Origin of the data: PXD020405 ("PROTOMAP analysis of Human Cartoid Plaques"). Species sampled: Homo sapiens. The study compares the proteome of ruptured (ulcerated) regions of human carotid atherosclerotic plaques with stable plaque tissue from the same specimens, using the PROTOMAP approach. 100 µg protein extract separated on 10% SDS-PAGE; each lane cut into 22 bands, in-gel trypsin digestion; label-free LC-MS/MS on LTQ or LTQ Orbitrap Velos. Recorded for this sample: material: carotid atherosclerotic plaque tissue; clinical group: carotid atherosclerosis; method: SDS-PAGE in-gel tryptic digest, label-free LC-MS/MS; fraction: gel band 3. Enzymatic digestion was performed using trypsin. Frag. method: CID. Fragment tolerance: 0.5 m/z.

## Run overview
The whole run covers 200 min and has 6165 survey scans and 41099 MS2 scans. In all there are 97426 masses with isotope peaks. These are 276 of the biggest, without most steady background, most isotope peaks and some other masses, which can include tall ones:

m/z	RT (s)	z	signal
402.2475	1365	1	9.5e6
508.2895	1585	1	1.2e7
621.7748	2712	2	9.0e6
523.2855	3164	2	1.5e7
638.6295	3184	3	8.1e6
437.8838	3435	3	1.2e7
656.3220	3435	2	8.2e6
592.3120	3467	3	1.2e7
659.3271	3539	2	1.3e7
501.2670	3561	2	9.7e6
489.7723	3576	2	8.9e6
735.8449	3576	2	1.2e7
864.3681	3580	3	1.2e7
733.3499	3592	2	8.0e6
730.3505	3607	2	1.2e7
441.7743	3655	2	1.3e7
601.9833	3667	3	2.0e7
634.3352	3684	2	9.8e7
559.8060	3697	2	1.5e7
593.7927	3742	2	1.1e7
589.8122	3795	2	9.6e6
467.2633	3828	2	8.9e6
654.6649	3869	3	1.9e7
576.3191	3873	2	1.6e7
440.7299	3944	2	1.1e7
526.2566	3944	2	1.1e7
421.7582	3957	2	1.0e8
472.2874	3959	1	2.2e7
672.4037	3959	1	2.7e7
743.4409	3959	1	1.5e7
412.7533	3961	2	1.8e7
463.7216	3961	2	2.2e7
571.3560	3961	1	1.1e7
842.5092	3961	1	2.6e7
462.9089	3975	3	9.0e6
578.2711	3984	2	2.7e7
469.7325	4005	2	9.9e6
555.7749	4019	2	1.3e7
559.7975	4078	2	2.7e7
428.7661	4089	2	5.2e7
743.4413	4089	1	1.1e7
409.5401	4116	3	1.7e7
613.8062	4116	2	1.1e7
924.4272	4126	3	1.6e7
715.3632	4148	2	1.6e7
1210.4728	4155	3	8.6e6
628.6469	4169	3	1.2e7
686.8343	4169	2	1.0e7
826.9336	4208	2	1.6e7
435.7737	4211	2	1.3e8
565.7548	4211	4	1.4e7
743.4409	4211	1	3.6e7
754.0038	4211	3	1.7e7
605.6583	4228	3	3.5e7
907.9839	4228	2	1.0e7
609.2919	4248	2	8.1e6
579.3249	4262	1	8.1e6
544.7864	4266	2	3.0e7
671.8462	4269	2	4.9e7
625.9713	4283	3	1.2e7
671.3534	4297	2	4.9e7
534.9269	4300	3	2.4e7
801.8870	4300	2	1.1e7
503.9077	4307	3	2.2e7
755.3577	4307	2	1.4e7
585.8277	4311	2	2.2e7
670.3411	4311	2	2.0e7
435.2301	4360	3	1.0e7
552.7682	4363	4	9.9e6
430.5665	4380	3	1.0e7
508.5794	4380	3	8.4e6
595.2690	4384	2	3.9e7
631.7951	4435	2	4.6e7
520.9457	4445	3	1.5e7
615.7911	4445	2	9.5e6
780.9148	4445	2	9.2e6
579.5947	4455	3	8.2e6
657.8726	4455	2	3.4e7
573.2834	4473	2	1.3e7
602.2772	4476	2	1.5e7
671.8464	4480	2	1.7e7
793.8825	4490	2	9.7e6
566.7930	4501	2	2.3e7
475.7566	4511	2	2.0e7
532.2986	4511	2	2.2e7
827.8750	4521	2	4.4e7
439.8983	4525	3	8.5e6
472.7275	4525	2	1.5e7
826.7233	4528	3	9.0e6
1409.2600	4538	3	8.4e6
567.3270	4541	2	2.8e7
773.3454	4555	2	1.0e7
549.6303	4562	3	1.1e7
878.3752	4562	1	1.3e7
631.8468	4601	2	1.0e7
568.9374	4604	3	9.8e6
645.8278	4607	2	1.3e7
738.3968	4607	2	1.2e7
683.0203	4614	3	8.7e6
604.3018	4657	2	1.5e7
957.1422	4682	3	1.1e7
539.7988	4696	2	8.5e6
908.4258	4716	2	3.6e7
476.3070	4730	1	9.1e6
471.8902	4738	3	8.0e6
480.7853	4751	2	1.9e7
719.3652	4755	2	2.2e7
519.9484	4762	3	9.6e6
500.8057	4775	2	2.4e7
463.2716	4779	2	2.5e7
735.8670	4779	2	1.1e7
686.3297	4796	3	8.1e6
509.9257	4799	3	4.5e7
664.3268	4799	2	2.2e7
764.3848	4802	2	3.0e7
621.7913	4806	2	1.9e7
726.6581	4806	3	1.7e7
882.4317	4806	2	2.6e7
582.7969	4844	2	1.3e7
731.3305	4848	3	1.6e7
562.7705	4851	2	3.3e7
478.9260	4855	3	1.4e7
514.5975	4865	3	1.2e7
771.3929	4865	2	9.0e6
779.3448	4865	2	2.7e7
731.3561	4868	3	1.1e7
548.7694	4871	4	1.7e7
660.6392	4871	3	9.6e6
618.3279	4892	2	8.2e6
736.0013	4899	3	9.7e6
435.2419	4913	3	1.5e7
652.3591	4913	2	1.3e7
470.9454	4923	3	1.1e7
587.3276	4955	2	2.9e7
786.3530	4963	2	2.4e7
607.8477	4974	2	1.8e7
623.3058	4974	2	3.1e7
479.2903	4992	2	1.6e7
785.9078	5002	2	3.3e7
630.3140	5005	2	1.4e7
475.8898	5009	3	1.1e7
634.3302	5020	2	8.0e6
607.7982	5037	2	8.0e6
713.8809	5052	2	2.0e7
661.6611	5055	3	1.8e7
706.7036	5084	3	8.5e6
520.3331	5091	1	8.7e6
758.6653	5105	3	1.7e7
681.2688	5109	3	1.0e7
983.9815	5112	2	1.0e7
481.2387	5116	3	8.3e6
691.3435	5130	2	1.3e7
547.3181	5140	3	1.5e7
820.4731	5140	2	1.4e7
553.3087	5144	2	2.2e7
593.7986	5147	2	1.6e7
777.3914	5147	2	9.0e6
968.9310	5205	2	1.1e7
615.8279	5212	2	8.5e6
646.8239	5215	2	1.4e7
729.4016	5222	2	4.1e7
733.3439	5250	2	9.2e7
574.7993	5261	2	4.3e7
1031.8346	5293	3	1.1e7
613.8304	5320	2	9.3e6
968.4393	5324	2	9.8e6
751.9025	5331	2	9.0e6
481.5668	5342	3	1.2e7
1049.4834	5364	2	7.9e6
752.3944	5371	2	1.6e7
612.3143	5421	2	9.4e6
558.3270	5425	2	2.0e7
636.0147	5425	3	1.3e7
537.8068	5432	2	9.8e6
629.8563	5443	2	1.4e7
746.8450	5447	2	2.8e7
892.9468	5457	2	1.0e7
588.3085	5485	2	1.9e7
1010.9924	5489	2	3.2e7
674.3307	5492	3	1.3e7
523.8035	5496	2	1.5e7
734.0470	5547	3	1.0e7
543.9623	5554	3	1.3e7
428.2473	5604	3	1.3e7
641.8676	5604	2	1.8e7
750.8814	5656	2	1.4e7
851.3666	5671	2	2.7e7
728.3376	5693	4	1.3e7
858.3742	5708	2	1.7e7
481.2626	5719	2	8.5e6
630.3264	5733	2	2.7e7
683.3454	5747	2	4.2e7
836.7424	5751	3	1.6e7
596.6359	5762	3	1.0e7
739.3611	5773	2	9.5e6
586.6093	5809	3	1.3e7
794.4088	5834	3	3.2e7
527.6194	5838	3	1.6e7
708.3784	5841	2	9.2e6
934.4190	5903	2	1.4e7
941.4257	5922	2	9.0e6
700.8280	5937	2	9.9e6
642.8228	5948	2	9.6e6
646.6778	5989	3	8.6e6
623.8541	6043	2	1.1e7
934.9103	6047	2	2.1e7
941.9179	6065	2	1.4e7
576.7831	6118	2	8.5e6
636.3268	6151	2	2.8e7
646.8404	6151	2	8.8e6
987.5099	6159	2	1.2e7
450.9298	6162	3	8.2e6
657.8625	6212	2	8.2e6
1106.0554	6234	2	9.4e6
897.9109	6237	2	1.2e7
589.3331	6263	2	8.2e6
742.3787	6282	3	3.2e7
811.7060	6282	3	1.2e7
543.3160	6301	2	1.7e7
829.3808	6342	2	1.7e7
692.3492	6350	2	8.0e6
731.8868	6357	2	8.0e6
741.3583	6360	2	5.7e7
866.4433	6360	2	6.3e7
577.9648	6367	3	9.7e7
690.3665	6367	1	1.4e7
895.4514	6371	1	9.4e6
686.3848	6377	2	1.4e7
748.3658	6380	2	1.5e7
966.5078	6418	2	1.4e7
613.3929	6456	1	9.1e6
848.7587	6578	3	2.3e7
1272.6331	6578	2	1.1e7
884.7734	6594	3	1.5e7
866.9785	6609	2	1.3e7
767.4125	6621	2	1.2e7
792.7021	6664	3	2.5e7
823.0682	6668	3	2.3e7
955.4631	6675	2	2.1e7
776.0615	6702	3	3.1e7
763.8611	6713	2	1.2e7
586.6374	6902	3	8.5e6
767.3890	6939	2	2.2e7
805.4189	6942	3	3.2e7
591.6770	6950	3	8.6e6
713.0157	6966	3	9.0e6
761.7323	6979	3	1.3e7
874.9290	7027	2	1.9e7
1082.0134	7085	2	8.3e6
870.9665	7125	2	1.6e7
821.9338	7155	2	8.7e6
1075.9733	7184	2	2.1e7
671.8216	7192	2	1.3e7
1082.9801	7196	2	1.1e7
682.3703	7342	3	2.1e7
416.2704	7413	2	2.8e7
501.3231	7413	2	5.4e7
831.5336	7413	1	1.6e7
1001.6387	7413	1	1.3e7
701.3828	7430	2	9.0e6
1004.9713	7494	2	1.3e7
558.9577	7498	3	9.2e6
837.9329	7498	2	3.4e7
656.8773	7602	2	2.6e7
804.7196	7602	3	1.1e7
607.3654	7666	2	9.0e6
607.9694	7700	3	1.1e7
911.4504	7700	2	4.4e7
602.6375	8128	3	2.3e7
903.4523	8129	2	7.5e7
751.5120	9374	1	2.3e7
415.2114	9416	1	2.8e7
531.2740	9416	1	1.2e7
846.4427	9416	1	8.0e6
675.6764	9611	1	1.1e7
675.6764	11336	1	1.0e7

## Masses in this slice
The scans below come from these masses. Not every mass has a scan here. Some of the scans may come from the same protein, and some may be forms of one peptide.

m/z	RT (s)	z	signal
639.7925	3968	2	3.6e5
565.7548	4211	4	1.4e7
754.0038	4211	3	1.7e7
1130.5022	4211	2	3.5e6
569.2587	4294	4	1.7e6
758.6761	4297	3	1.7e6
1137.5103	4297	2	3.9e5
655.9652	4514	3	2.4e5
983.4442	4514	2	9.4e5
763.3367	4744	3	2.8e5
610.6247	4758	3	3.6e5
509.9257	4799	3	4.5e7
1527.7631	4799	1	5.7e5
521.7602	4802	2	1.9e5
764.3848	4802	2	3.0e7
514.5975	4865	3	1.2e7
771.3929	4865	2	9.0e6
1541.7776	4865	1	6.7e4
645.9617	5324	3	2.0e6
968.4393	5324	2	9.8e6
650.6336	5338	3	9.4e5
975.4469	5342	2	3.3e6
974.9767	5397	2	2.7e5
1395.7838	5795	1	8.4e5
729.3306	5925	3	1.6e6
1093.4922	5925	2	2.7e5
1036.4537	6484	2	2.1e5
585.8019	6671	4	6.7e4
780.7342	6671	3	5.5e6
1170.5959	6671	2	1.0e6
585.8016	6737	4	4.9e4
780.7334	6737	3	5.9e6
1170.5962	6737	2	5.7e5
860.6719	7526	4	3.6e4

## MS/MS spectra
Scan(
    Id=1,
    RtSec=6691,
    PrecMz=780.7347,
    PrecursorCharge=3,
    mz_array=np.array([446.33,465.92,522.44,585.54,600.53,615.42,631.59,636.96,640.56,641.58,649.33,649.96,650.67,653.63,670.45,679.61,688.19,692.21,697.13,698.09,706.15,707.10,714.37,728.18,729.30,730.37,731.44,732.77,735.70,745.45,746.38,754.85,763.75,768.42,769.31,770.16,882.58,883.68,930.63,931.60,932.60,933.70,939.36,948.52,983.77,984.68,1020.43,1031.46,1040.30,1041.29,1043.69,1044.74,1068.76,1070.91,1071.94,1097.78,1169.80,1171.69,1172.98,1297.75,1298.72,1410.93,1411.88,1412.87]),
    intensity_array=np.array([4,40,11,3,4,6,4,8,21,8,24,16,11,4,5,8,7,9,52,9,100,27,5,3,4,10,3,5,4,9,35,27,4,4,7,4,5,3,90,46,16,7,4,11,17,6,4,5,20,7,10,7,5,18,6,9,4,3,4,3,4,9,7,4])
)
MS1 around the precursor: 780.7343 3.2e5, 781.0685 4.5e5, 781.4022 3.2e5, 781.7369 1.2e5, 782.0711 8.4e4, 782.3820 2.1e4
Plausible peptides:
* SITC[Propionamide]IHGVWTQLPQC[Carbamidomethyl]VAIDK, probability 70%
* another sequence or form, probability 30%
Protein: Complement factor H (CFH, P08603), if the peptide is right
Peaks accounted for:
  446.33 y4
  465.92 y8++
  522.44 y9++
  585.54 b10++
  636.96 y11++
  640.56 b11-H2O++
  649.33 b11++
  697.13 b12-H2O++
  706.15 b12++
  730.37 y12++
  745.45 b13-H2O++
  754.85 b13++
  882.58 b8
  883.68 b8 M+1
  930.63 y8
  931.60 y8 M+1
  983.77 b17++
  1040.30 b18++
  1043.69 y9
  1044.74 y9 M+1
  1068.76 b9
  1070.91 y18++
  1097.78 b19++
  1169.80 b10
  1171.69 y10
  1297.75 b11
  1410.93 b12
  1411.88 b12 M+1

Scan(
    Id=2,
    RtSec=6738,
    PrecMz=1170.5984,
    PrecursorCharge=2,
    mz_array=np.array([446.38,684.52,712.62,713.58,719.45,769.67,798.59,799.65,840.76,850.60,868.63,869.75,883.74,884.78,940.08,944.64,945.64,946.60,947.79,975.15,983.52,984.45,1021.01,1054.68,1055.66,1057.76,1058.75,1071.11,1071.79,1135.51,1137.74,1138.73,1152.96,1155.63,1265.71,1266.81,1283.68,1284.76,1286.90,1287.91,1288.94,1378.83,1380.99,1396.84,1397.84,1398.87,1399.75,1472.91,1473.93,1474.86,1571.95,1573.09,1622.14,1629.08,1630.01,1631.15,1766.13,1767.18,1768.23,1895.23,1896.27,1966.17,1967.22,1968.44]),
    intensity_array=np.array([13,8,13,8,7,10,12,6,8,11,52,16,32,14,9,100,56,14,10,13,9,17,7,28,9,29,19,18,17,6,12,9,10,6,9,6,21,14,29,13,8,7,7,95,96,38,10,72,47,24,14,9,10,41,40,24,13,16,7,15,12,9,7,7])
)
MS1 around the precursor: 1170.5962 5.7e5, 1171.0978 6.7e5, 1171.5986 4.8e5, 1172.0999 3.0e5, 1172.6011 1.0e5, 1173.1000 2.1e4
Plausible peptides:
* SITC[Carbamidomethyl]IHGVWTQLPQC[Propionamide]VAIDK, probability 70%
* another sequence or form, probability 30%
Protein: Complement factor H (CFH, P08603), if the peptide is right
Peaks accounted for:
  446.38 y4
  684.52 a6
  712.62 b6
  713.58 b6 M+1
  719.45 y6
  769.67 b7
  840.76 a8
  850.60 b8-H2O
  868.63 b8
  869.75 b8 M+1
  883.74 y15++
  940.08 y16++
  944.64 y8
  945.64 y8 M+1
  1054.68 b9
  1055.66 b9 M+1
  1057.76 y9
  1058.75 y9 M+1
  1137.74 b10-H2O
  1138.73 b10-H2O M+1
  1155.63 b10
  1265.71 b11-H2O
  1283.68 b11
  1284.76 b11 M+1
  1286.90 y11
  1287.91 y11 M+1
  1378.83 b12-H2O
  1396.84 b12
  1397.84 b12 M+1
  1472.91 y12
  1473.93 y12 M+1
  1571.95 y13
  1573.09 y13 M+1
  1629.08 y14
  1630.01 y14 M+1
  1766.13 y15
  1767.18 y15 M+1
  1895.23 b16
  1896.27 b16 M+1
  1966.17 b17
  1967.22 b17 M+1

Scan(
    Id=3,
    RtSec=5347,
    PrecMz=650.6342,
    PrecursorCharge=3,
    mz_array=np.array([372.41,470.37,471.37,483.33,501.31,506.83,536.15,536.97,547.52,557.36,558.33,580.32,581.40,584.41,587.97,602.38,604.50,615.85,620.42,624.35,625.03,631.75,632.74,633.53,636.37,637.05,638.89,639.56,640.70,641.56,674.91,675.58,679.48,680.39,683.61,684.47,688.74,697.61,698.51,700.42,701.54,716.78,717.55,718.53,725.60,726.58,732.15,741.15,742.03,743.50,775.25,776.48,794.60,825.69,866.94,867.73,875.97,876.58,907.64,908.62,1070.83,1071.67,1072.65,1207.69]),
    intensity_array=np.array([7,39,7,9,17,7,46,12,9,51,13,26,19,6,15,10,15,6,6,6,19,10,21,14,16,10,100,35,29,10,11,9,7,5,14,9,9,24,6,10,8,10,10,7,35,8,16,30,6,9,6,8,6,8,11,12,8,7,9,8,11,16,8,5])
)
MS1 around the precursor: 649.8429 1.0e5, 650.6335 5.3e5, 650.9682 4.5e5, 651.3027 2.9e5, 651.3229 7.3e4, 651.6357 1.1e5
Plausible peptides:
* AQTTVTC[Propionamide]MENGWSPTPR, probability 90%
Protein: Complement factor H (CFH, P08603)
Peaks accounted for:
  372.41 y6++
  470.37 y4
  471.37 y4 M+1
  483.33 b5-H2O
  501.31 b5
  557.36 y5
  558.33 y5 M+1
  584.41 b6-H2O
  587.97 y10++
  602.38 b6
  604.50 b11++
  674.91 y11++
  697.61 b12++
  725.60 y12++
  741.15 b13++
  743.50 y6
  775.25 y13++
  776.48 b7
  825.69 y14++
  875.97 y15++
  907.64 b8
  1207.69 b11

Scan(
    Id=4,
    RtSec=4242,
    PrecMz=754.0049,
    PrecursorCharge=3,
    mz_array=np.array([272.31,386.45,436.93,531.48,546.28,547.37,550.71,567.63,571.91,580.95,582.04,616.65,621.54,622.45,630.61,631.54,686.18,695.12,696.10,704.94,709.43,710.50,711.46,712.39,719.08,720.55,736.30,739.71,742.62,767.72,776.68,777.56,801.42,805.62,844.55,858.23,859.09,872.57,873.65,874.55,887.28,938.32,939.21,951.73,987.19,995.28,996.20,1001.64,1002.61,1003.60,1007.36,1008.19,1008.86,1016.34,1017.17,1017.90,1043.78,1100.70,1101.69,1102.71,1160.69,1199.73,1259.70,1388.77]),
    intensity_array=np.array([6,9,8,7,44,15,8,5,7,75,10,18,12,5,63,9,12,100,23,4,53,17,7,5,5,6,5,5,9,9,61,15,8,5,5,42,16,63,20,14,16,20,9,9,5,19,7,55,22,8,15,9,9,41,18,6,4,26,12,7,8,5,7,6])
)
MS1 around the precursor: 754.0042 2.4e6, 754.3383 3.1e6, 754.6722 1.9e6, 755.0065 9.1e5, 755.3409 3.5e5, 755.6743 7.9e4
Plausible peptides:
* TKEEYGHSEVVEYYC[Carbamidomethyl]NPR, probability 99%
Protein: Complement factor H (CFH, P08603)
Peaks accounted for:
  272.31 y2
  386.45 y3
  436.93 y6++
  546.28 y4
  547.37 y4 M+1
  571.91 b10-H2O++
  580.95 b10++
  621.54 b11-H2O++
  630.61 b11++
  686.18 b12-H2O++
  695.12 b12++
  709.43 y5
  710.50 y5 M+1
  720.55 y17+++
  767.72 b13-H2O++
  776.68 b13++
  805.62 y13++
  858.23 b14++
  872.57 y6
  873.65 y6 M+1
  887.28 y14++
  938.32 b15++
  951.73 y15++
  995.28 b16++
  1001.64 y7
  1002.61 y7 M+1
  1016.34 y16++
  1100.70 y8
  1101.69 y8 M+1
  1160.69 b10
  1199.73 y9
  1259.70 b11
  1388.77 b12

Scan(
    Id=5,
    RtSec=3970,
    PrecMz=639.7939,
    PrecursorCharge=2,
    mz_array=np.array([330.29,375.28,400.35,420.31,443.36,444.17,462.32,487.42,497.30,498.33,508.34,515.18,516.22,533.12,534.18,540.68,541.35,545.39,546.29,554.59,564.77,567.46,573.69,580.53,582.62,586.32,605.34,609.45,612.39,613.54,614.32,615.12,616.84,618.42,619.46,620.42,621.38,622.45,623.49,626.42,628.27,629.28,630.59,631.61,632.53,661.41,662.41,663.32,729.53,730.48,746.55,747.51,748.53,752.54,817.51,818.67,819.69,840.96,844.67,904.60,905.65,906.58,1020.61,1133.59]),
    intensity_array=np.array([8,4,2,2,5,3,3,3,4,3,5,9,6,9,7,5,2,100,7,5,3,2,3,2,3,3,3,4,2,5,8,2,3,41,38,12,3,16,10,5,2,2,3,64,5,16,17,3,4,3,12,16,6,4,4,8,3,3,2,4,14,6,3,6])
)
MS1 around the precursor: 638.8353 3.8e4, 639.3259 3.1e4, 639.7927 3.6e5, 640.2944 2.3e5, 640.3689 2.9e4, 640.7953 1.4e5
Plausible peptides:
* DGW[Oxidation]SAQPTC[Carbamidomethyl]IK, probability 60%
* another sequence or form, probability 40%
Protein: Complement factor H (CFH, P08603), if the peptide is right
Peaks accounted for:
  375.28 b3
  420.31 y3
  462.32 b4
  515.18 b5-H2O
  533.12 b5
  618.42 y5
  661.41 b6
  729.53 y6-NH3
  746.55 y6
  817.51 y7
  904.60 y8

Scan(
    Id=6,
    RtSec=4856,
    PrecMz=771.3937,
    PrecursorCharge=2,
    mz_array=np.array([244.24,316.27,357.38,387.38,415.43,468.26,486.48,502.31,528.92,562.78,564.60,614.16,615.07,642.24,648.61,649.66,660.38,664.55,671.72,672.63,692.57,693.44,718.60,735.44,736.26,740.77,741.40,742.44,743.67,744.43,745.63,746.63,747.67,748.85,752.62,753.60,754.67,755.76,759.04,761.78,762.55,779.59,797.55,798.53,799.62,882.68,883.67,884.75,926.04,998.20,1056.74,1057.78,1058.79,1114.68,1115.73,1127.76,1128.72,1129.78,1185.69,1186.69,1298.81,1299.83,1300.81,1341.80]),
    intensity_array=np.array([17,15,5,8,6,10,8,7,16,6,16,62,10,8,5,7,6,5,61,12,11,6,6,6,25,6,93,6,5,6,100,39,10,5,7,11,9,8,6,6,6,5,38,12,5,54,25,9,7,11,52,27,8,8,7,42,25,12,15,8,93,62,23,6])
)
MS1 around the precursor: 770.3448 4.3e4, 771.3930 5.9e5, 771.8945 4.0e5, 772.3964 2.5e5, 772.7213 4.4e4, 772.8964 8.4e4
Plausible peptides:
* SIDVAC[Propionamide]HPGYALPK, probability 90%
Protein: Complement factor H (CFH, P08603)
Peaks accounted for:
  244.24 y2
  316.27 b3
  357.38 y3
  387.38 a4
  415.43 b4
  486.48 b5
  528.92 y9++
  564.60 y10++
  614.16 y11++
  648.61 y6
  660.38 b6
  671.72 y12++
  745.63 y7
  746.63 y7 M+1
  779.59 b7-H2O
  797.55 b7
  798.53 b7 M+1
  882.68 y8
  883.67 y8 M+1
  1056.74 y9
  1057.78 y9 M+1
  1114.68 b10
  1115.73 b10 M+1
  1127.76 y10
  1128.72 y10 M+1
  1185.69 b11
  1186.69 b11 M+1
  1298.81 b12
  1299.83 b12 M+1
  1341.80 y12

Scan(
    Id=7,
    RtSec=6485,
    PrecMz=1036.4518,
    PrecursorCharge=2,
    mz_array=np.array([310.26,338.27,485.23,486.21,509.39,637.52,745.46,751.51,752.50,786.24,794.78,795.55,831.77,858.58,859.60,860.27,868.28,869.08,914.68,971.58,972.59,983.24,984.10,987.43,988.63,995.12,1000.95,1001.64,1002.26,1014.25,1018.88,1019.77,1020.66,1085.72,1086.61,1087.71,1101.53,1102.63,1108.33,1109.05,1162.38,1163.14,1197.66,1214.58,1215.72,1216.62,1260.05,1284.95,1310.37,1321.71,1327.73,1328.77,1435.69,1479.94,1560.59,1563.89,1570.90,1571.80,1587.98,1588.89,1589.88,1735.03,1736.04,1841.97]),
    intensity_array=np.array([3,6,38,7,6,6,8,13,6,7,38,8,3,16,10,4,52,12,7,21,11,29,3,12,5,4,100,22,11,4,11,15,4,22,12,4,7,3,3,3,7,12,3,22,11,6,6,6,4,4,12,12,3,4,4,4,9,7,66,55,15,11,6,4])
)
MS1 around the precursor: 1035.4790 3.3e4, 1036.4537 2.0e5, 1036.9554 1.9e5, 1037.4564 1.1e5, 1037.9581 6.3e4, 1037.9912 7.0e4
Plausible peptides:
* C[Propionamide]YFPYLENGYNQNYGR, probability 75%
* another sequence or form, probability 25%
Protein: Complement factor H (CFH, P08603) (or a close relative), if the peptide is right
Peaks accounted for:
  310.26 a2
  338.27 b2
  485.23 b3
  486.21 b3 M+1
  509.39 y4
  637.52 y5
  745.46 b5
  751.51 y6
  752.50 y6 M+1
  794.78 y13++
  858.58 b6
  859.60 b6 M+1
  868.28 y14++
  914.68 y7
  971.58 y8
  972.59 y8 M+1
  987.43 b7
  988.63 b7 M+1
  1085.72 y9
  1086.61 y9 M+1
  1101.53 b8
  1102.63 b8 M+1
  1197.66 y10-NH3
  1214.58 y10
  1215.72 y10 M+1
  1321.71 b10
  1327.73 y11
  1328.77 y11 M+1
  1435.69 b11
  1563.89 b12
  1570.90 y13-NH3
  1571.80 y13-NH3 M+1
  1587.98 y13
  1588.89 y13 M+1
  1735.03 y14
  1736.04 y14 M+1

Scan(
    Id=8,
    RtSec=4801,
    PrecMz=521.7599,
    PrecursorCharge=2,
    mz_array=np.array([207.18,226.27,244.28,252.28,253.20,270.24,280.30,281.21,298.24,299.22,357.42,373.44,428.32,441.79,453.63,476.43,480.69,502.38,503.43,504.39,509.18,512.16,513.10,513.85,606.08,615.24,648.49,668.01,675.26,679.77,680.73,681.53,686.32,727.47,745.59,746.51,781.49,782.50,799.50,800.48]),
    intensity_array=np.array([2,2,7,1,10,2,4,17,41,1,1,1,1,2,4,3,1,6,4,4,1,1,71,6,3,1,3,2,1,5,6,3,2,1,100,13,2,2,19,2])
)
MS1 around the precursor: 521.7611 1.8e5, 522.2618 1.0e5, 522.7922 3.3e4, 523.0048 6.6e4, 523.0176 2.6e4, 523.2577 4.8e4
Compared with scan 6, this peptide measures about 499.27 Da lighter. The peaks in common include that scan's y2, y6 and y7. Shifted by that mass: scan 6's b7 to 298.24 (b2 here), b11 to 686.32 (b6 here), b12 to 799.50 (b7 here).
Plausible peptides:
* C[Carbamidomethyl]HPGYALPK, probability 99%
Protein: Complement factor H (CFH, P08603)
Peaks accounted for:
  244.28 y2
  280.30 b2-H2O
  281.21 b2-NH3
  298.24 b2
  441.79 y8++
  513.10 p-H2O++
  648.49 y6
  686.32 b6
  745.59 y7
  746.51 y7 M+1
  799.50 b7
  800.48 b7 M+1

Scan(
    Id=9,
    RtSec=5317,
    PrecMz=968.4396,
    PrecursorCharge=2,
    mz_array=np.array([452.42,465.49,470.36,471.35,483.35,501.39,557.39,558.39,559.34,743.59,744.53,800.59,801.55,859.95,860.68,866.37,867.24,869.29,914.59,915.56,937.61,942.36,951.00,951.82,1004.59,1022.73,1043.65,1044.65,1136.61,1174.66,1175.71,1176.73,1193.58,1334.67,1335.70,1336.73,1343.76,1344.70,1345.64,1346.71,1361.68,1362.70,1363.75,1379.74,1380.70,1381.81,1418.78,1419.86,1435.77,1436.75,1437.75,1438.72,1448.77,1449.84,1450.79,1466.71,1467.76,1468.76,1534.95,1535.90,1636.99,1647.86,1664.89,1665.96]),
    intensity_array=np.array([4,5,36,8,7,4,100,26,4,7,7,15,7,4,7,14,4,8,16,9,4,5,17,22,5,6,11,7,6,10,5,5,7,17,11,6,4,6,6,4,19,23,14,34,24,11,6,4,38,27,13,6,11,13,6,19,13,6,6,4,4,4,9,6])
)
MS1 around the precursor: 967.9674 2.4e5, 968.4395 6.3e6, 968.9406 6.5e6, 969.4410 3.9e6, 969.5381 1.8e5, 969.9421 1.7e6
Relative to scan 3, the neutral mass is about 14.02 Da lighter. The peaks in common include that scan's b5, y4, y5 and y6. Moved by the same mass, divided by the ion's charge: that scan's b11 to 1193.58, y15++ to 869.29.
Plausible peptides:
* AQTTVTC[Carbamidomethyl]MENGWSPTPR, probability 99%
Protein: Complement factor H (CFH, P08603)
Peaks accounted for:
  452.42 y4-H2O
  470.36 y4
  471.35 y4 M+1
  483.35 b5-H2O
  501.39 b5
  557.39 y5
  558.39 y5 M+1
  743.59 y6
  800.59 y7
  801.55 y7 M+1
  869.29 y15++
  914.59 y8
  915.56 y8 M+1
  1004.59 b9-H2O
  1043.65 y9
  1044.65 y9 M+1
  1136.61 b10
  1174.66 y10
  1193.58 b11
  1334.67 y11
  1335.70 y11 M+1
  1361.68 b12-H2O
  1362.70 b12-NH3
  1363.75 b12-NH3 M+1
  1379.74 b12
  1380.70 b12 M+1
  1418.78 y12-NH3
  1419.86 y12-NH3 M+1
  1435.77 y12
  1436.75 y12 M+1
  1448.77 b13-H2O
  1466.71 b13
  1467.76 b13 M+1
  1647.86 b15-NH3
  1664.89 b15
  1665.96 b15 M+1

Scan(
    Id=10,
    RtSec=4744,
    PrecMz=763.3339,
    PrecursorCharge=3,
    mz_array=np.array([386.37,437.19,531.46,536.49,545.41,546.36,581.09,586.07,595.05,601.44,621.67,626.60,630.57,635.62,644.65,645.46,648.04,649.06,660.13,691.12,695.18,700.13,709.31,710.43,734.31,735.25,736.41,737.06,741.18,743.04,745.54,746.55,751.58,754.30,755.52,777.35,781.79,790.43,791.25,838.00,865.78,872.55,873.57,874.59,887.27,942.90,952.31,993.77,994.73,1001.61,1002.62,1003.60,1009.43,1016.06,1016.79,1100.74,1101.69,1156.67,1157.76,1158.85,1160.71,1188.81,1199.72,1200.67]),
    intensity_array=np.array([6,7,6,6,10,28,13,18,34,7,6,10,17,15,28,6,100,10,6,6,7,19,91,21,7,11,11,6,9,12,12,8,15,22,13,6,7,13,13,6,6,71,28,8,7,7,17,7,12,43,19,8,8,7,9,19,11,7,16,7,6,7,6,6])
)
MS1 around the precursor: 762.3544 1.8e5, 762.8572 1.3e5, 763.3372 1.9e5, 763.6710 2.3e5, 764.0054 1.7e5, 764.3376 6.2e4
Relative to scan 4, the neutral mass is about 27.99 Da heavier. Shared peaks include that scan's y3, y4, y6, y7, y8, y9, y14++ and y16++. Shifted by that mass, divided by the ion's charge: that scan's b10 to 1188.81, b10++ to 595.05, b11++ to 644.65, b13++ to 790.43, b15++ to 952.31.
Plausible peptides:
* [Formyl]-TKEEYGHSEVVEYYC[Carbamidomethyl]NPR, probability 85%
* another sequence or form, probability 15%
Protein: Complement factor H (CFH, P08603)
Peaks accounted for:
  386.37 y3
  536.49 b9-H2O++
  545.41 b9++
  546.36 y4
  586.07 b10-H2O++ or y14-H2O+++
  595.05 b10++
  635.62 b11-H2O++
  644.65 b11++
  709.31 b12++ or y5
  790.43 b13++
  872.55 y6
  887.27 y14++
  952.31 b15++
  1001.61 y7
  1002.62 y7 M+1
  1016.06 y16++
  1100.74 y8
  1101.69 y8 M+1
  1188.81 b10
  1199.72 y9

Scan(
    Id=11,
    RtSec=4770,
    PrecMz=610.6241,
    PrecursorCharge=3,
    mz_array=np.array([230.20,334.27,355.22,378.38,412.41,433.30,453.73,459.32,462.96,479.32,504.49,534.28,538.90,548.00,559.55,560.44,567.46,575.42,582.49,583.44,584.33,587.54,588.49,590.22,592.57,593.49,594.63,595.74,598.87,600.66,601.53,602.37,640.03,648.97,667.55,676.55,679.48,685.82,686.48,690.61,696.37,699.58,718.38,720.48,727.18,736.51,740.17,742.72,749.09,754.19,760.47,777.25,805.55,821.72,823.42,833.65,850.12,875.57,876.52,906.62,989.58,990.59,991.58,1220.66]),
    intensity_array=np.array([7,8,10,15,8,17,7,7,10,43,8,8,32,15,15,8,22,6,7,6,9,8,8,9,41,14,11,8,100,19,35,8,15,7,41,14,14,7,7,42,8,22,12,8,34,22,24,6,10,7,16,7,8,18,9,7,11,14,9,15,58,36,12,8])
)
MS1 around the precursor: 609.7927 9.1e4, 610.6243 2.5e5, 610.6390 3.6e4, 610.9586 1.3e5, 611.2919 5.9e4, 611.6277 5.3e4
Plausible peptides:
* LGYVTADGETSGSITC[Propionamide]GK, probability 75%
* another sequence or form, probability 25%
Protein: Complement factor H (CFH, P08603), if the peptide is right
Peaks accounted for:
  334.27 b3
  378.38 y3
  412.41 y8++
  433.30 b4
  462.96 y9++
  479.32 y4
  504.49 b10++
  534.28 b5
  538.90 b11-H2O++
  548.00 b11++
  567.46 b12-H2O++
  575.42 y5-NH3
  587.54 b6-H2O
  592.57 y5
  593.49 y5 M+1
  640.03 y13-H2O++
  648.97 y13++
  667.55 b14-H2O++
  676.55 b14++
  679.48 y6
  690.61 y14-H2O++
  699.58 y14++
  720.48 b7
  727.18 b15++
  736.51 y7
  740.17 y15-H2O++
  749.09 y15++
  777.25 b8
  821.72 y16-H2O++
  823.42 y8
  833.65 b17-H2O++
  850.12 y17-H2O++
  906.62 b9
  989.58 b10-H2O
  990.59 b10-H2O M+1
  1220.66 b13-H2O

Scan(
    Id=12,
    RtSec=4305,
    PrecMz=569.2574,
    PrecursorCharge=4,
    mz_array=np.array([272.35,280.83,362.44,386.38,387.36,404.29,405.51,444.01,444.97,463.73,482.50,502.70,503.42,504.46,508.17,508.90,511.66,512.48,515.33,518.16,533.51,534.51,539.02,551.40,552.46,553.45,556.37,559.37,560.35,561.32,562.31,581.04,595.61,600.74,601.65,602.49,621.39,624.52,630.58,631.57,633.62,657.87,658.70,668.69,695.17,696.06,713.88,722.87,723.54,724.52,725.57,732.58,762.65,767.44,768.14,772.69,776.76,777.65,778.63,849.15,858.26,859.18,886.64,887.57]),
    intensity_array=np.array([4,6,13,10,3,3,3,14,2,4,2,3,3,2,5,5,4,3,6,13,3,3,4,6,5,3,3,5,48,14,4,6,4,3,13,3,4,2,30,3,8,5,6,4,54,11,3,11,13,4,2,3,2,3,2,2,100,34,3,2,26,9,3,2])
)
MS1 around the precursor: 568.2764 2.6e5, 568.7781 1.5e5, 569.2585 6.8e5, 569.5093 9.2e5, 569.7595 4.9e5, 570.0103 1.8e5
Plausible peptides:
* TKEEYGHSEVVEYYC[Propionamide]NPR, probability 40%
* another sequence or form, probability 60%
Protein: Complement factor H (CFH, P08603), if the peptide is right
Peaks accounted for:
  272.35 y2
  362.44 y5++
  386.38 y3
  387.36 y3 M+1
  444.01 y6++
  518.16 b13+++
  560.35 y4
  561.32 y4 M+1
  630.58 b11++ or b15+++
  695.17 b12++
  723.54 y5
  724.52 y5 M+1
  776.76 b13++
  858.26 b14++
  886.64 y6

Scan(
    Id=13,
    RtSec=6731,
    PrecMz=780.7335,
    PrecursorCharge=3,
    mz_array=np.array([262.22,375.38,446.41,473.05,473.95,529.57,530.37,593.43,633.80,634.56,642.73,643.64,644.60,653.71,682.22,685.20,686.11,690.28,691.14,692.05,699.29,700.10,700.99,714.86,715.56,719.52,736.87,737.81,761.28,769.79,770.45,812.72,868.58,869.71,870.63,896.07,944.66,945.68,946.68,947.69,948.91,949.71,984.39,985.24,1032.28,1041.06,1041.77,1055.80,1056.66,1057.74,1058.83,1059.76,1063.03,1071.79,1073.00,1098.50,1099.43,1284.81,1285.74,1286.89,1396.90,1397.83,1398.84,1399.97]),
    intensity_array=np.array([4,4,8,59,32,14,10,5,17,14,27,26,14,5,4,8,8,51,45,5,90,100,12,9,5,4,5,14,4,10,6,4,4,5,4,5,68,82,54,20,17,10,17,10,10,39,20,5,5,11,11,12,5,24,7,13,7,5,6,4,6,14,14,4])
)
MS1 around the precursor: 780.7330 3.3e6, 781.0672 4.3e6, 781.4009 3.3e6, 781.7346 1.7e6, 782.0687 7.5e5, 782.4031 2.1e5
Plausible peptides:
* SITC[Carbamidomethyl]IHGVWTQLPQC[Propionamide]VAIDK, probability 70%
* another sequence or form, probability 30%
Protein: Complement factor H (CFH, P08603), if the peptide is right
Peaks accounted for:
  262.22 y2
  375.38 y3
  446.41 y4
  473.05 y8++
  529.57 y9++
  593.43 y10++
  633.80 b11-NH3++ or b11-H2O++
  642.73 b11++
  690.28 b12-H2O++ or b12-NH3++
  699.29 b12++
  719.52 y6
  736.87 y12++
  868.58 b8
  944.66 y8
  1057.74 y9
  1396.90 b12

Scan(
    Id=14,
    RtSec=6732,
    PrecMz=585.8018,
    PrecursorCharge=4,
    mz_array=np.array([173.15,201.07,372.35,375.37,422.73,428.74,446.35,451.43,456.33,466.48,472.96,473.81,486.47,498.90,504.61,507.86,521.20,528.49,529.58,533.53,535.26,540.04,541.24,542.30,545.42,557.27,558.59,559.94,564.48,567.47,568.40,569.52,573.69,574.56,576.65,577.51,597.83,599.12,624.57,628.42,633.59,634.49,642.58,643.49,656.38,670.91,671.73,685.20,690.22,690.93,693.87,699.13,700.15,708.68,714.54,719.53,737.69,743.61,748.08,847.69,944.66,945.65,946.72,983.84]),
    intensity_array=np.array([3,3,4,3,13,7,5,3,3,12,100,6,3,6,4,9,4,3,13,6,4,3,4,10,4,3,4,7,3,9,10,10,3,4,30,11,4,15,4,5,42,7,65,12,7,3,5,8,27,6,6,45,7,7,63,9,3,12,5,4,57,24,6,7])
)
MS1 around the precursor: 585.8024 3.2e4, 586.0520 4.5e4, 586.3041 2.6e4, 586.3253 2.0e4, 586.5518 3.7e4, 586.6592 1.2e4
Plausible peptides:
* SITC[Carbamidomethyl]IHGVWTQLPQC[Propionamide]VAIDK, probability 40%
* another sequence or form, probability 60%
Protein: Complement factor H (CFH, P08603), if the peptide is right
Peaks accounted for:
  173.15 a2
  201.07 b2
  375.37 y3
  446.35 y4
  472.96 y8++
  529.58 y9++
  545.42 y5
  557.27 b5-H2O
  569.52 b10-H2O++
  633.59 b11-H2O++
  642.58 b11++
  690.22 b12-H2O++ or b12-NH3++
  699.13 b12++
  719.53 y6
  944.66 y8
  945.65 y8 M+1

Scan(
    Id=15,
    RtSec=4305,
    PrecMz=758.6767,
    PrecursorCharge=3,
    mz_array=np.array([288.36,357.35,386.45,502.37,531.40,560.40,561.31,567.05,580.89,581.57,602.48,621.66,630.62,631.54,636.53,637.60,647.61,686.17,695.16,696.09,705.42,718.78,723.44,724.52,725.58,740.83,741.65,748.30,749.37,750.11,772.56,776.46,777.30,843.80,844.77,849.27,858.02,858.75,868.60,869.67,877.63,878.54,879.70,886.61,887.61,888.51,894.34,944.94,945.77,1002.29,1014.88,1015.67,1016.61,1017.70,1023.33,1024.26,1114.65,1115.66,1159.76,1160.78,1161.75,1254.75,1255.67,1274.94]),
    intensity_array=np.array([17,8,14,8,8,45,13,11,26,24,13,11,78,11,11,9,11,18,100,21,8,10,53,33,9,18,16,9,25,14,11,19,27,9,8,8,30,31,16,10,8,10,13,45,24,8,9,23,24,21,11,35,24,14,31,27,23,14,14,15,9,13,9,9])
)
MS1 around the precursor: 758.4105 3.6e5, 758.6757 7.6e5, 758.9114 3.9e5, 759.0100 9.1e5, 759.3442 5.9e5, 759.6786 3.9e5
Compared with scan 4, the neutral mass is about 14.02 Da heavier. Recurring here: that scan's b10, b10++, b11++, b12++, b13++, b14++ and y3. Moved by the same mass, divided by the ion's charge: that scan's b15++ to 944.94, b16++ to 1002.29, y4 to 560.40, y5 to 723.44, y6 to 886.61.
Plausible peptides:
* TKEEYGHSEVVEYYC[Propionamide]NPR, probability 90%
Protein: Complement factor H (CFH, P08603)
Peaks accounted for:
  386.45 y3
  531.40 b9++
  560.40 y4
  561.31 y4 M+1
  580.89 b10++
  630.62 b11++
  695.16 b12++
  705.42 y5-H2O
  723.44 y5
  776.46 b13++
  858.02 b14++
  886.61 y6
  887.61 y6 M+1
  894.34 y14++
  944.94 b15++
  1002.29 b16++
  1015.67 y7
  1016.61 y7 M+1
  1023.33 y16++
  1114.65 y8
  1115.66 y8 M+1
  1160.78 b10
  1161.75 b10 M+1

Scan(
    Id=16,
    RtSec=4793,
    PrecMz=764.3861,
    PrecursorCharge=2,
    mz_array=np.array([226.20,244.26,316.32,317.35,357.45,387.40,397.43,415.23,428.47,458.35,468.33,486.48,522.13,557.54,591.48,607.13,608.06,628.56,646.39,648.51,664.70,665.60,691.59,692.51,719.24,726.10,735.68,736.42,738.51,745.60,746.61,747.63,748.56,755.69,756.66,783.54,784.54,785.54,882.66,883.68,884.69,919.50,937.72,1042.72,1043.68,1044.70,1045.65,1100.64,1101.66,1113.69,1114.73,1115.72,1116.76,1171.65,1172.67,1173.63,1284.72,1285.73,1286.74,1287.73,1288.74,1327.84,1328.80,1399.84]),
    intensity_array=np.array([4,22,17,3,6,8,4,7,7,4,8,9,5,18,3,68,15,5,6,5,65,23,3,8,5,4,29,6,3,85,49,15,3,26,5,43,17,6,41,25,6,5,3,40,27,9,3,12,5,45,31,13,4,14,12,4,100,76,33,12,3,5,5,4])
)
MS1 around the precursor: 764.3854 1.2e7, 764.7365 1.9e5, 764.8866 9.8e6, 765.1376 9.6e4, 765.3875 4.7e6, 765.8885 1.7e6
Relative to scan 6, the neutral mass is about 14.02 Da lighter. Recurring here: scan 6's b3, b4, b5, y2, y3, y6, y7 and y8. Shifted by that mass: that scan's b6 to 646.39, b7 to 783.54, b10 to 1100.64, b11 to 1171.65, b12 to 1284.72.
Plausible peptides:
* SIDVAC[Carbamidomethyl]HPGYALPK, probability 99%
Protein: Complement factor H (CFH, P08603)
Peaks accounted for:
  244.26 y2
  316.32 b3
  357.45 y3
  387.40 a4
  397.43 b4-H2O
  415.23 b4
  428.47 y4
  458.35 a5
  468.33 b5-H2O
  486.48 b5
  522.13 y9++
  557.54 y10++
  591.48 y5
  607.13 y11++
  628.56 b6-H2O
  646.39 b6
  648.51 y6
  664.70 y12++
  745.60 y7
  746.61 y7 M+1
  755.69 p-H2O++
  783.54 b7
  784.54 b7 M+1
  882.66 y8
  883.68 y8 M+1
  919.50 b9-H2O
  937.72 b9
  1042.72 y9
  1043.68 y9 M+1
  1100.64 b10
  1101.66 b10 M+1
  1113.69 y10
  1114.73 y10 M+1
  1171.65 b11
  1172.67 b11 M+1
  1284.72 b12
  1285.73 b12 M+1
  1327.84 y12
  1328.80 y12 M+1

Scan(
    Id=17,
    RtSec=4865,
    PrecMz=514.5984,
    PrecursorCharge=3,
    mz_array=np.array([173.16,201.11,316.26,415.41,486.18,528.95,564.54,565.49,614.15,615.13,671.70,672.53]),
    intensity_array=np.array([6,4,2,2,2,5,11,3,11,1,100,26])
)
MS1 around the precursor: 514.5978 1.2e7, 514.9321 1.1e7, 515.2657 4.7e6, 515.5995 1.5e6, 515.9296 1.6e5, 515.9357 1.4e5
Plausible peptides:
* SIDVAC[Propionamide]HPGYALPK, probability 35%
* another sequence or form, probability 65%
Protein: Complement factor H (CFH, P08603), if the peptide is right
Peaks accounted for:
  173.16 a2
  201.11 b2
  316.26 b3
  528.95 y9++
  564.54 y10++
  614.15 y11++
  671.70 y12++

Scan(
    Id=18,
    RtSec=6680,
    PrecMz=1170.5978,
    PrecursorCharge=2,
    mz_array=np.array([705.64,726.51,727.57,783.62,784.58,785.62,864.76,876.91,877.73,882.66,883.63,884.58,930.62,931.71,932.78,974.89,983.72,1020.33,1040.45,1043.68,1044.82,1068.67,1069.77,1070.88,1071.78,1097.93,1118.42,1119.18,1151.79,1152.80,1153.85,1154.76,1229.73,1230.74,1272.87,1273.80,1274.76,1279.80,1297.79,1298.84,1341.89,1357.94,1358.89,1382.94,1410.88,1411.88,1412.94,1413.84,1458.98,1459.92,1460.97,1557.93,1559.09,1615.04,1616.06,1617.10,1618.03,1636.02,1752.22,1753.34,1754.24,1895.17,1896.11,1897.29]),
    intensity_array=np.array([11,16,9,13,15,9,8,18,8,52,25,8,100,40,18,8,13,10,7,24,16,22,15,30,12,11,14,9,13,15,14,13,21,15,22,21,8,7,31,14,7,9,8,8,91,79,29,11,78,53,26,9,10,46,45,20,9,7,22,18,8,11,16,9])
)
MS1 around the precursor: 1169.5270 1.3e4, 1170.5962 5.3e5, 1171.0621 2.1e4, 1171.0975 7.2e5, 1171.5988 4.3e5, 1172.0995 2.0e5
Plausible peptides:
* SITC[Propionamide]IHGVWTQLPQC[Carbamidomethyl]VAIDK, probability 90%
Protein: Complement factor H (CFH, P08603)
Peaks accounted for:
  705.64 y6
  726.51 b6
  727.57 b6 M+1
  783.62 b7
  882.66 b8
  883.63 b8 M+1
  930.62 y8
  931.71 y8 M+1
  983.72 b17++
  1020.33 y17++
  1040.45 b18++
  1043.68 y9
  1044.82 y9 M+1
  1068.67 b9
  1069.77 b9 M+1
  1070.88 y18++
  1097.93 b19++
  1151.79 b10-H2O
  1272.87 y11
  1273.80 y11 M+1
  1279.80 b11-H2O
  1297.79 b11
  1298.84 b11 M+1
  1410.88 b12
  1411.88 b12 M+1
  1458.98 y12
  1459.92 y12 M+1
  1557.93 y13
  1559.09 y13 M+1
  1615.04 y14
  1616.06 y14 M+1
  1636.02 b14
  1895.17 b16
  1896.11 b16 M+1

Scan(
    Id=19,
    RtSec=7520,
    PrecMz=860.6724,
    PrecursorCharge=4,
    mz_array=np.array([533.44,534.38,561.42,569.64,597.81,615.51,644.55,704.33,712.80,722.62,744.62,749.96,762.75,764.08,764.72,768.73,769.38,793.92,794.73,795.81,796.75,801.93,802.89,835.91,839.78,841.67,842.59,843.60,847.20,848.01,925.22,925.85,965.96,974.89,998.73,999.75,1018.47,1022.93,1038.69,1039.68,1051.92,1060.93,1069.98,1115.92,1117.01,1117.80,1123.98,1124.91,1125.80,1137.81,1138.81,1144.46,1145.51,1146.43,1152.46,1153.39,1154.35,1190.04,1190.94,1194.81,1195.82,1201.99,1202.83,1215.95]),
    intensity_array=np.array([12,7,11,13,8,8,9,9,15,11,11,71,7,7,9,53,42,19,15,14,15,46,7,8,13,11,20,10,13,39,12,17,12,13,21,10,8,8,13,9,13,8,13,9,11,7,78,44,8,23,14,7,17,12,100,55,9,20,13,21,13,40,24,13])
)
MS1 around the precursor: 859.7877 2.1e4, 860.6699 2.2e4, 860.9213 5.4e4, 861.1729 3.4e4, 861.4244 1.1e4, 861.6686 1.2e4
Plausible peptides: no confident match

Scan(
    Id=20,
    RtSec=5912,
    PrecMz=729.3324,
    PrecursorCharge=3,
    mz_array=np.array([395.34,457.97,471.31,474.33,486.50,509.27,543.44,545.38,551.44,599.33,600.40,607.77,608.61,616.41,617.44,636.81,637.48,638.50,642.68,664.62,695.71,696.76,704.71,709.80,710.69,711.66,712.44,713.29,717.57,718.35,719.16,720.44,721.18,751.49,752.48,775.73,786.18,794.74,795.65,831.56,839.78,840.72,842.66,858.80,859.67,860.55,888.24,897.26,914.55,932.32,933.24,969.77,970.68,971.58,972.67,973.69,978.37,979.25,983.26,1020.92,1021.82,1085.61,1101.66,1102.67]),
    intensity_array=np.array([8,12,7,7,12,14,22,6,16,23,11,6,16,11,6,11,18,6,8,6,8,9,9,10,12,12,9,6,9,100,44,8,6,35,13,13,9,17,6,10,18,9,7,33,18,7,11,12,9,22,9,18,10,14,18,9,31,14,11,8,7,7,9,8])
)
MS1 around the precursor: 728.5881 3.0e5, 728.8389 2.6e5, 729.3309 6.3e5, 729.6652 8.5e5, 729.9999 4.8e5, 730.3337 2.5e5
Plausible peptides:
* KC[Carbamidomethyl]YFPYLENGYNQNYGR, probability 99%
Protein: Complement factor H (CFH, P08603) (or a close relative)
Peaks accounted for:
  395.34 y3
  457.97 y7++
  486.50 y8++
  509.27 y4
  543.44 y9++
  551.44 b8++
  607.77 y10++
  608.61 b9++
  636.81 b10++
  637.48 y5
  638.50 y5 M+1
  664.62 y11++
  718.35 b11++
  751.49 y6
  752.48 y6 M+1
  775.73 b12++
  794.74 y13++
  839.78 b13++
  914.55 y7
  971.58 y8
  972.67 b7
  973.69 b7 M+1
  978.37 b15++
  1085.61 y9
  1101.66 b8
  1102.67 b8 M+1

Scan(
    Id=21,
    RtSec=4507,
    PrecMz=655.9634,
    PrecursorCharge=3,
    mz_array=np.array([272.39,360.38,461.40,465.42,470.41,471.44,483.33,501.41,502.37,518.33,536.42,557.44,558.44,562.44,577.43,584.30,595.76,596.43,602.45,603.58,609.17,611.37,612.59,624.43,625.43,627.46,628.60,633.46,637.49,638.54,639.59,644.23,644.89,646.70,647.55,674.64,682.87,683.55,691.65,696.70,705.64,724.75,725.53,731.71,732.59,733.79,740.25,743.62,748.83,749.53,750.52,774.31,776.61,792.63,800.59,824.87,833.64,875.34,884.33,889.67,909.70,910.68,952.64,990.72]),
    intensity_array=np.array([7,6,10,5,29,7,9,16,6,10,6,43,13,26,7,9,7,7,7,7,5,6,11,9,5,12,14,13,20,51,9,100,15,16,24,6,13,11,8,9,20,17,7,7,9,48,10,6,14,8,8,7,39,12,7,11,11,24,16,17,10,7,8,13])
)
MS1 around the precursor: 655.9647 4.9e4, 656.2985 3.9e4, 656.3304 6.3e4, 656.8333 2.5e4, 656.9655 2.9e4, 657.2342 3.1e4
Compared with scan 3, the neutral mass is about 15.99 Da heavier. The peaks in common include that scan's b5, b6, b7, y4, y5 and y6. Shifted by that mass, divided by the ion's charge: scan 3's b11++ to 612.59, b12++ to 705.64, b13++ to 748.83, y11++ to 682.87, y12++ to 733.79.
Plausible peptides:
* AQTTVTC[Propionamide]M[Oxidation]ENGWSPTPR, probability 90%
Protein: Complement factor H (CFH, P08603)
Peaks accounted for:
  272.39 y2
  470.41 y4
  471.44 y4 M+1
  483.33 b5-H2O
  501.41 b5
  502.37 b5 M+1
  557.44 y5
  558.44 y5 M+1
  602.45 b6
  612.59 b11++
  682.87 y11++
  705.64 b12++
  733.79 y12++
  743.62 y6
  748.83 b13++
  776.61 b7
  800.59 y7
  833.64 y14++
  884.33 y15++

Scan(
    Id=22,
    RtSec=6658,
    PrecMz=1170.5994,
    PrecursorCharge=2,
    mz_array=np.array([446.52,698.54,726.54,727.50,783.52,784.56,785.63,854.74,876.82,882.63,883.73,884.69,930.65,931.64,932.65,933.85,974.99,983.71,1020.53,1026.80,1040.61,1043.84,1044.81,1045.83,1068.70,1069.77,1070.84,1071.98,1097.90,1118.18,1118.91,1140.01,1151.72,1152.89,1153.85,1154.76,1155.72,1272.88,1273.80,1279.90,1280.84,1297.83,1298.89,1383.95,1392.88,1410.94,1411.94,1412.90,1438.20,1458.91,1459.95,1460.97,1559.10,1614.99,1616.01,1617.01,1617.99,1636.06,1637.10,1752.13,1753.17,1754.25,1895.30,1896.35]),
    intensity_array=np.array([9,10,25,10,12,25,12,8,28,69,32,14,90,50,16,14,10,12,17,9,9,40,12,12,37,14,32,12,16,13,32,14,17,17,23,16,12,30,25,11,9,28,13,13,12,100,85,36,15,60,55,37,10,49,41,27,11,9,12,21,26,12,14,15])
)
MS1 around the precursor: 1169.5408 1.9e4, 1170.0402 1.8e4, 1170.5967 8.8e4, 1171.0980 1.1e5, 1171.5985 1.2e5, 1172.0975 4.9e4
The same precursor as scan 18 and at about the same time. Recurring here: scan 18's b17++, b19++, y8, y9, y11, y12, y14 and y18++.
Plausible peptides:
* SITC[Propionamide]IHGVWTQLPQC[Carbamidomethyl]VAIDK, probability 70%
* another sequence or form, probability 30%
Protein: Complement factor H (CFH, P08603), if the peptide is right
Peaks accounted for:
  446.52 y4
  698.54 a6
  726.54 b6
  727.50 b6 M+1
  783.52 b7
  876.82 y15++
  882.63 b8
  883.73 b8 M+1
  930.65 y8
  931.64 y8 M+1
  983.71 b17++
  1040.61 a9
  1043.84 y9
  1044.81 y9 M+1
  1068.70 b9
  1069.77 b9 M+1
  1070.84 y18++
  1097.90 b19++
  1151.72 b10-H2O
  1153.85 y10-H2O
  1272.88 y11
  1273.80 y11 M+1
  1297.83 b11
  1298.89 b11 M+1
  1392.88 b12-H2O
  1410.94 b12
  1411.94 b12 M+1
  1458.91 y12
  1459.95 y12 M+1
  1614.99 y14
  1616.01 y14 M+1
  1636.06 b14
  1752.13 y15
  1753.17 y15 M+1

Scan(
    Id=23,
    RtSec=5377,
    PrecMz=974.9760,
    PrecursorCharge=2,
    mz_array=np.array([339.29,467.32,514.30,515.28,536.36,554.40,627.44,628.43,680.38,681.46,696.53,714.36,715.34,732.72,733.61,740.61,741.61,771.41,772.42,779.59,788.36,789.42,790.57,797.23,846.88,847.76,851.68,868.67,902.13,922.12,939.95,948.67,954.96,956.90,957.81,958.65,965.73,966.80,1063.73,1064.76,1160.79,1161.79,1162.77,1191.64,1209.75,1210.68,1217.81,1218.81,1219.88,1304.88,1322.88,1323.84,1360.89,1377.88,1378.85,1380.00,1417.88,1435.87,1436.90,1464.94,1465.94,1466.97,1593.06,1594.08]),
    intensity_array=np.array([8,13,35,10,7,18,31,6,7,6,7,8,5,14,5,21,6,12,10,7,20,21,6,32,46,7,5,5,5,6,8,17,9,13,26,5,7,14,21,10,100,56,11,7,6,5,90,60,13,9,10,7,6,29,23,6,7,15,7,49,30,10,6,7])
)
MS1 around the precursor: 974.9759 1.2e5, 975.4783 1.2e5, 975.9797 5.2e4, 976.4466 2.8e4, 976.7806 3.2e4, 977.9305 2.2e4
Plausible peptides:
* EQVQSC[Carbamidomethyl]GPPPELLNGN[Ammonia-loss]VK, probability 35%
* EQVQSC[Carbamidomethyl]GPPPELLN[Ammonia-loss]GNVK, probability 35%
* another sequence or form, probability 30%
Same sequence; the site is what is uncertain.
Protein: Complement factor H (CFH, P08603), if the peptide is right
Fragments explained for the leading candidate:
  339.29 b3-H2O
  467.32 b4-H2O
  514.30 y5
  515.28 y5 M+1
  554.40 b5-H2O
  627.44 y6
  628.43 y6 M+1
  714.36 b6-H2O
  732.72 b6 or y14++
  740.61 y7
  741.61 y7 M+1
  771.41 b7-H2O
  789.42 b7
  790.57 b7 M+1
  797.23 y15++
  846.88 y16++
  851.68 y8-H2O
  868.67 b8-H2O
  948.67 y9-H2O
  965.73 b9-H2O
  1063.73 y10
  1064.76 y10 M+1
  1160.79 y11
  1161.79 y11 M+1
  1191.64 b11-H2O
  1209.75 b11
  1210.68 b11 M+1
  1217.81 y12
  1218.81 y12 M+1
  1304.88 b12-H2O
  1322.88 b12
  1323.84 b12 M+1
  1360.89 y13-NH3
  1377.88 y13
  1378.85 y13 M+1
  1417.88 b13-H2O
  1435.87 b13
  1436.90 b13 M+1
  1464.94 y14
  1465.94 y14 M+1
  1593.06 y15
  1594.08 y15 M+1

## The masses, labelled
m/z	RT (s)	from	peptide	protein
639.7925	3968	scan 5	DGW[Oxidation]SAQPTC[Carbamidomethyl]IK (uncertain)	CFH, if the peptide is right
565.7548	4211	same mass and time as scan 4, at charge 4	TKEEYGHSEVVEYYC[Carbamidomethyl]NPR	CFH
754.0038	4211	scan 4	TKEEYGHSEVVEYYC[Carbamidomethyl]NPR	CFH
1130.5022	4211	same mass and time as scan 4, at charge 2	TKEEYGHSEVVEYYC[Carbamidomethyl]NPR	CFH
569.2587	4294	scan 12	TKEEYGHSEVVEYYC[Propionamide]NPR (only a guess)	CFH, if the peptide is right
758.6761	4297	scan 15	TKEEYGHSEVVEYYC[Propionamide]NPR	CFH
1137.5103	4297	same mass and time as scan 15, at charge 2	TKEEYGHSEVVEYYC[Propionamide]NPR	CFH
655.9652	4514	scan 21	AQTTVTC[Propionamide]M[Oxidation]ENGWSPTPR	CFH
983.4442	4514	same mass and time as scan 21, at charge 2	AQTTVTC[Propionamide]M[Oxidation]ENGWSPTPR	CFH
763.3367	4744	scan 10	[Formyl]-TKEEYGHSEVVEYYC[Carbamidomethyl]NPR	CFH
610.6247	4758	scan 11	LGYVTADGETSGSITC[Propionamide]GK (uncertain)	CFH, if the peptide is right
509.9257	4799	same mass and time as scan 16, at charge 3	SIDVAC[Carbamidomethyl]HPGYALPK	CFH
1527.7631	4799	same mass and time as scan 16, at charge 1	SIDVAC[Carbamidomethyl]HPGYALPK	CFH
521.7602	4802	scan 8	C[Carbamidomethyl]HPGYALPK	CFH
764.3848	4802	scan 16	SIDVAC[Carbamidomethyl]HPGYALPK	CFH
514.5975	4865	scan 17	SIDVAC[Propionamide]HPGYALPK (only a guess)	CFH, if the peptide is right
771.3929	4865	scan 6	SIDVAC[Propionamide]HPGYALPK	CFH
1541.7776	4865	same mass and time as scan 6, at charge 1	SIDVAC[Propionamide]HPGYALPK	CFH
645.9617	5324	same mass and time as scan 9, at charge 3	AQTTVTC[Carbamidomethyl]MENGWSPTPR	CFH
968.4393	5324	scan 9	AQTTVTC[Carbamidomethyl]MENGWSPTPR	CFH
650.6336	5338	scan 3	AQTTVTC[Propionamide]MENGWSPTPR	CFH
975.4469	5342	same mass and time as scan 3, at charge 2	AQTTVTC[Propionamide]MENGWSPTPR	CFH
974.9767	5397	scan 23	EQVQSC[Carbamidomethyl]GPPPELLNGN[Ammonia-loss]VK (only a guess)	CFH, if the peptide is right
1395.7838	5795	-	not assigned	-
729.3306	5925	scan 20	KC[Carbamidomethyl]YFPYLENGYNQNYGR	CFH (or a close relative)
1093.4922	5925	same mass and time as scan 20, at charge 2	KC[Carbamidomethyl]YFPYLENGYNQNYGR	CFH (or a close relative)
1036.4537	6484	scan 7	C[Propionamide]YFPYLENGYNQNYGR (uncertain)	CFH (or a close relative), if the peptide is right
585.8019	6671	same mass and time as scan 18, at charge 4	SITC[Propionamide]IHGVWTQLPQC[Carbamidomethyl]VAIDK	CFH
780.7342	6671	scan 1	SITC[Propionamide]IHGVWTQLPQC[Carbamidomethyl]VAIDK (uncertain)	CFH, if the peptide is right
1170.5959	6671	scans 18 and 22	SITC[Propionamide]IHGVWTQLPQC[Carbamidomethyl]VAIDK	CFH
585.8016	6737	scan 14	SITC[Carbamidomethyl]IHGVWTQLPQC[Propionamide]VAIDK (only a guess)	CFH, if the peptide is right
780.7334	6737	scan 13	SITC[Carbamidomethyl]IHGVWTQLPQC[Propionamide]VAIDK (uncertain)	CFH, if the peptide is right
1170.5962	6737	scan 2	SITC[Carbamidomethyl]IHGVWTQLPQC[Propionamide]VAIDK (uncertain)	CFH, if the peptide is right
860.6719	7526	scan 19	not assigned	-

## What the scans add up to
- Scans 3, 4, 6, 8, 9, 10, 15, 16, 18, 20 and 21: 6 peptides of Complement factor H (CFH, P08603). These scans cover residues 388-404, 411-441, 645-662 and 730-749 of its 1231 residues. 1 of the peptides could also come from a close relative. Scans 1, 2, 5, 7, 11, 12, 13, 14, 17, 22 and 23 may belong here too.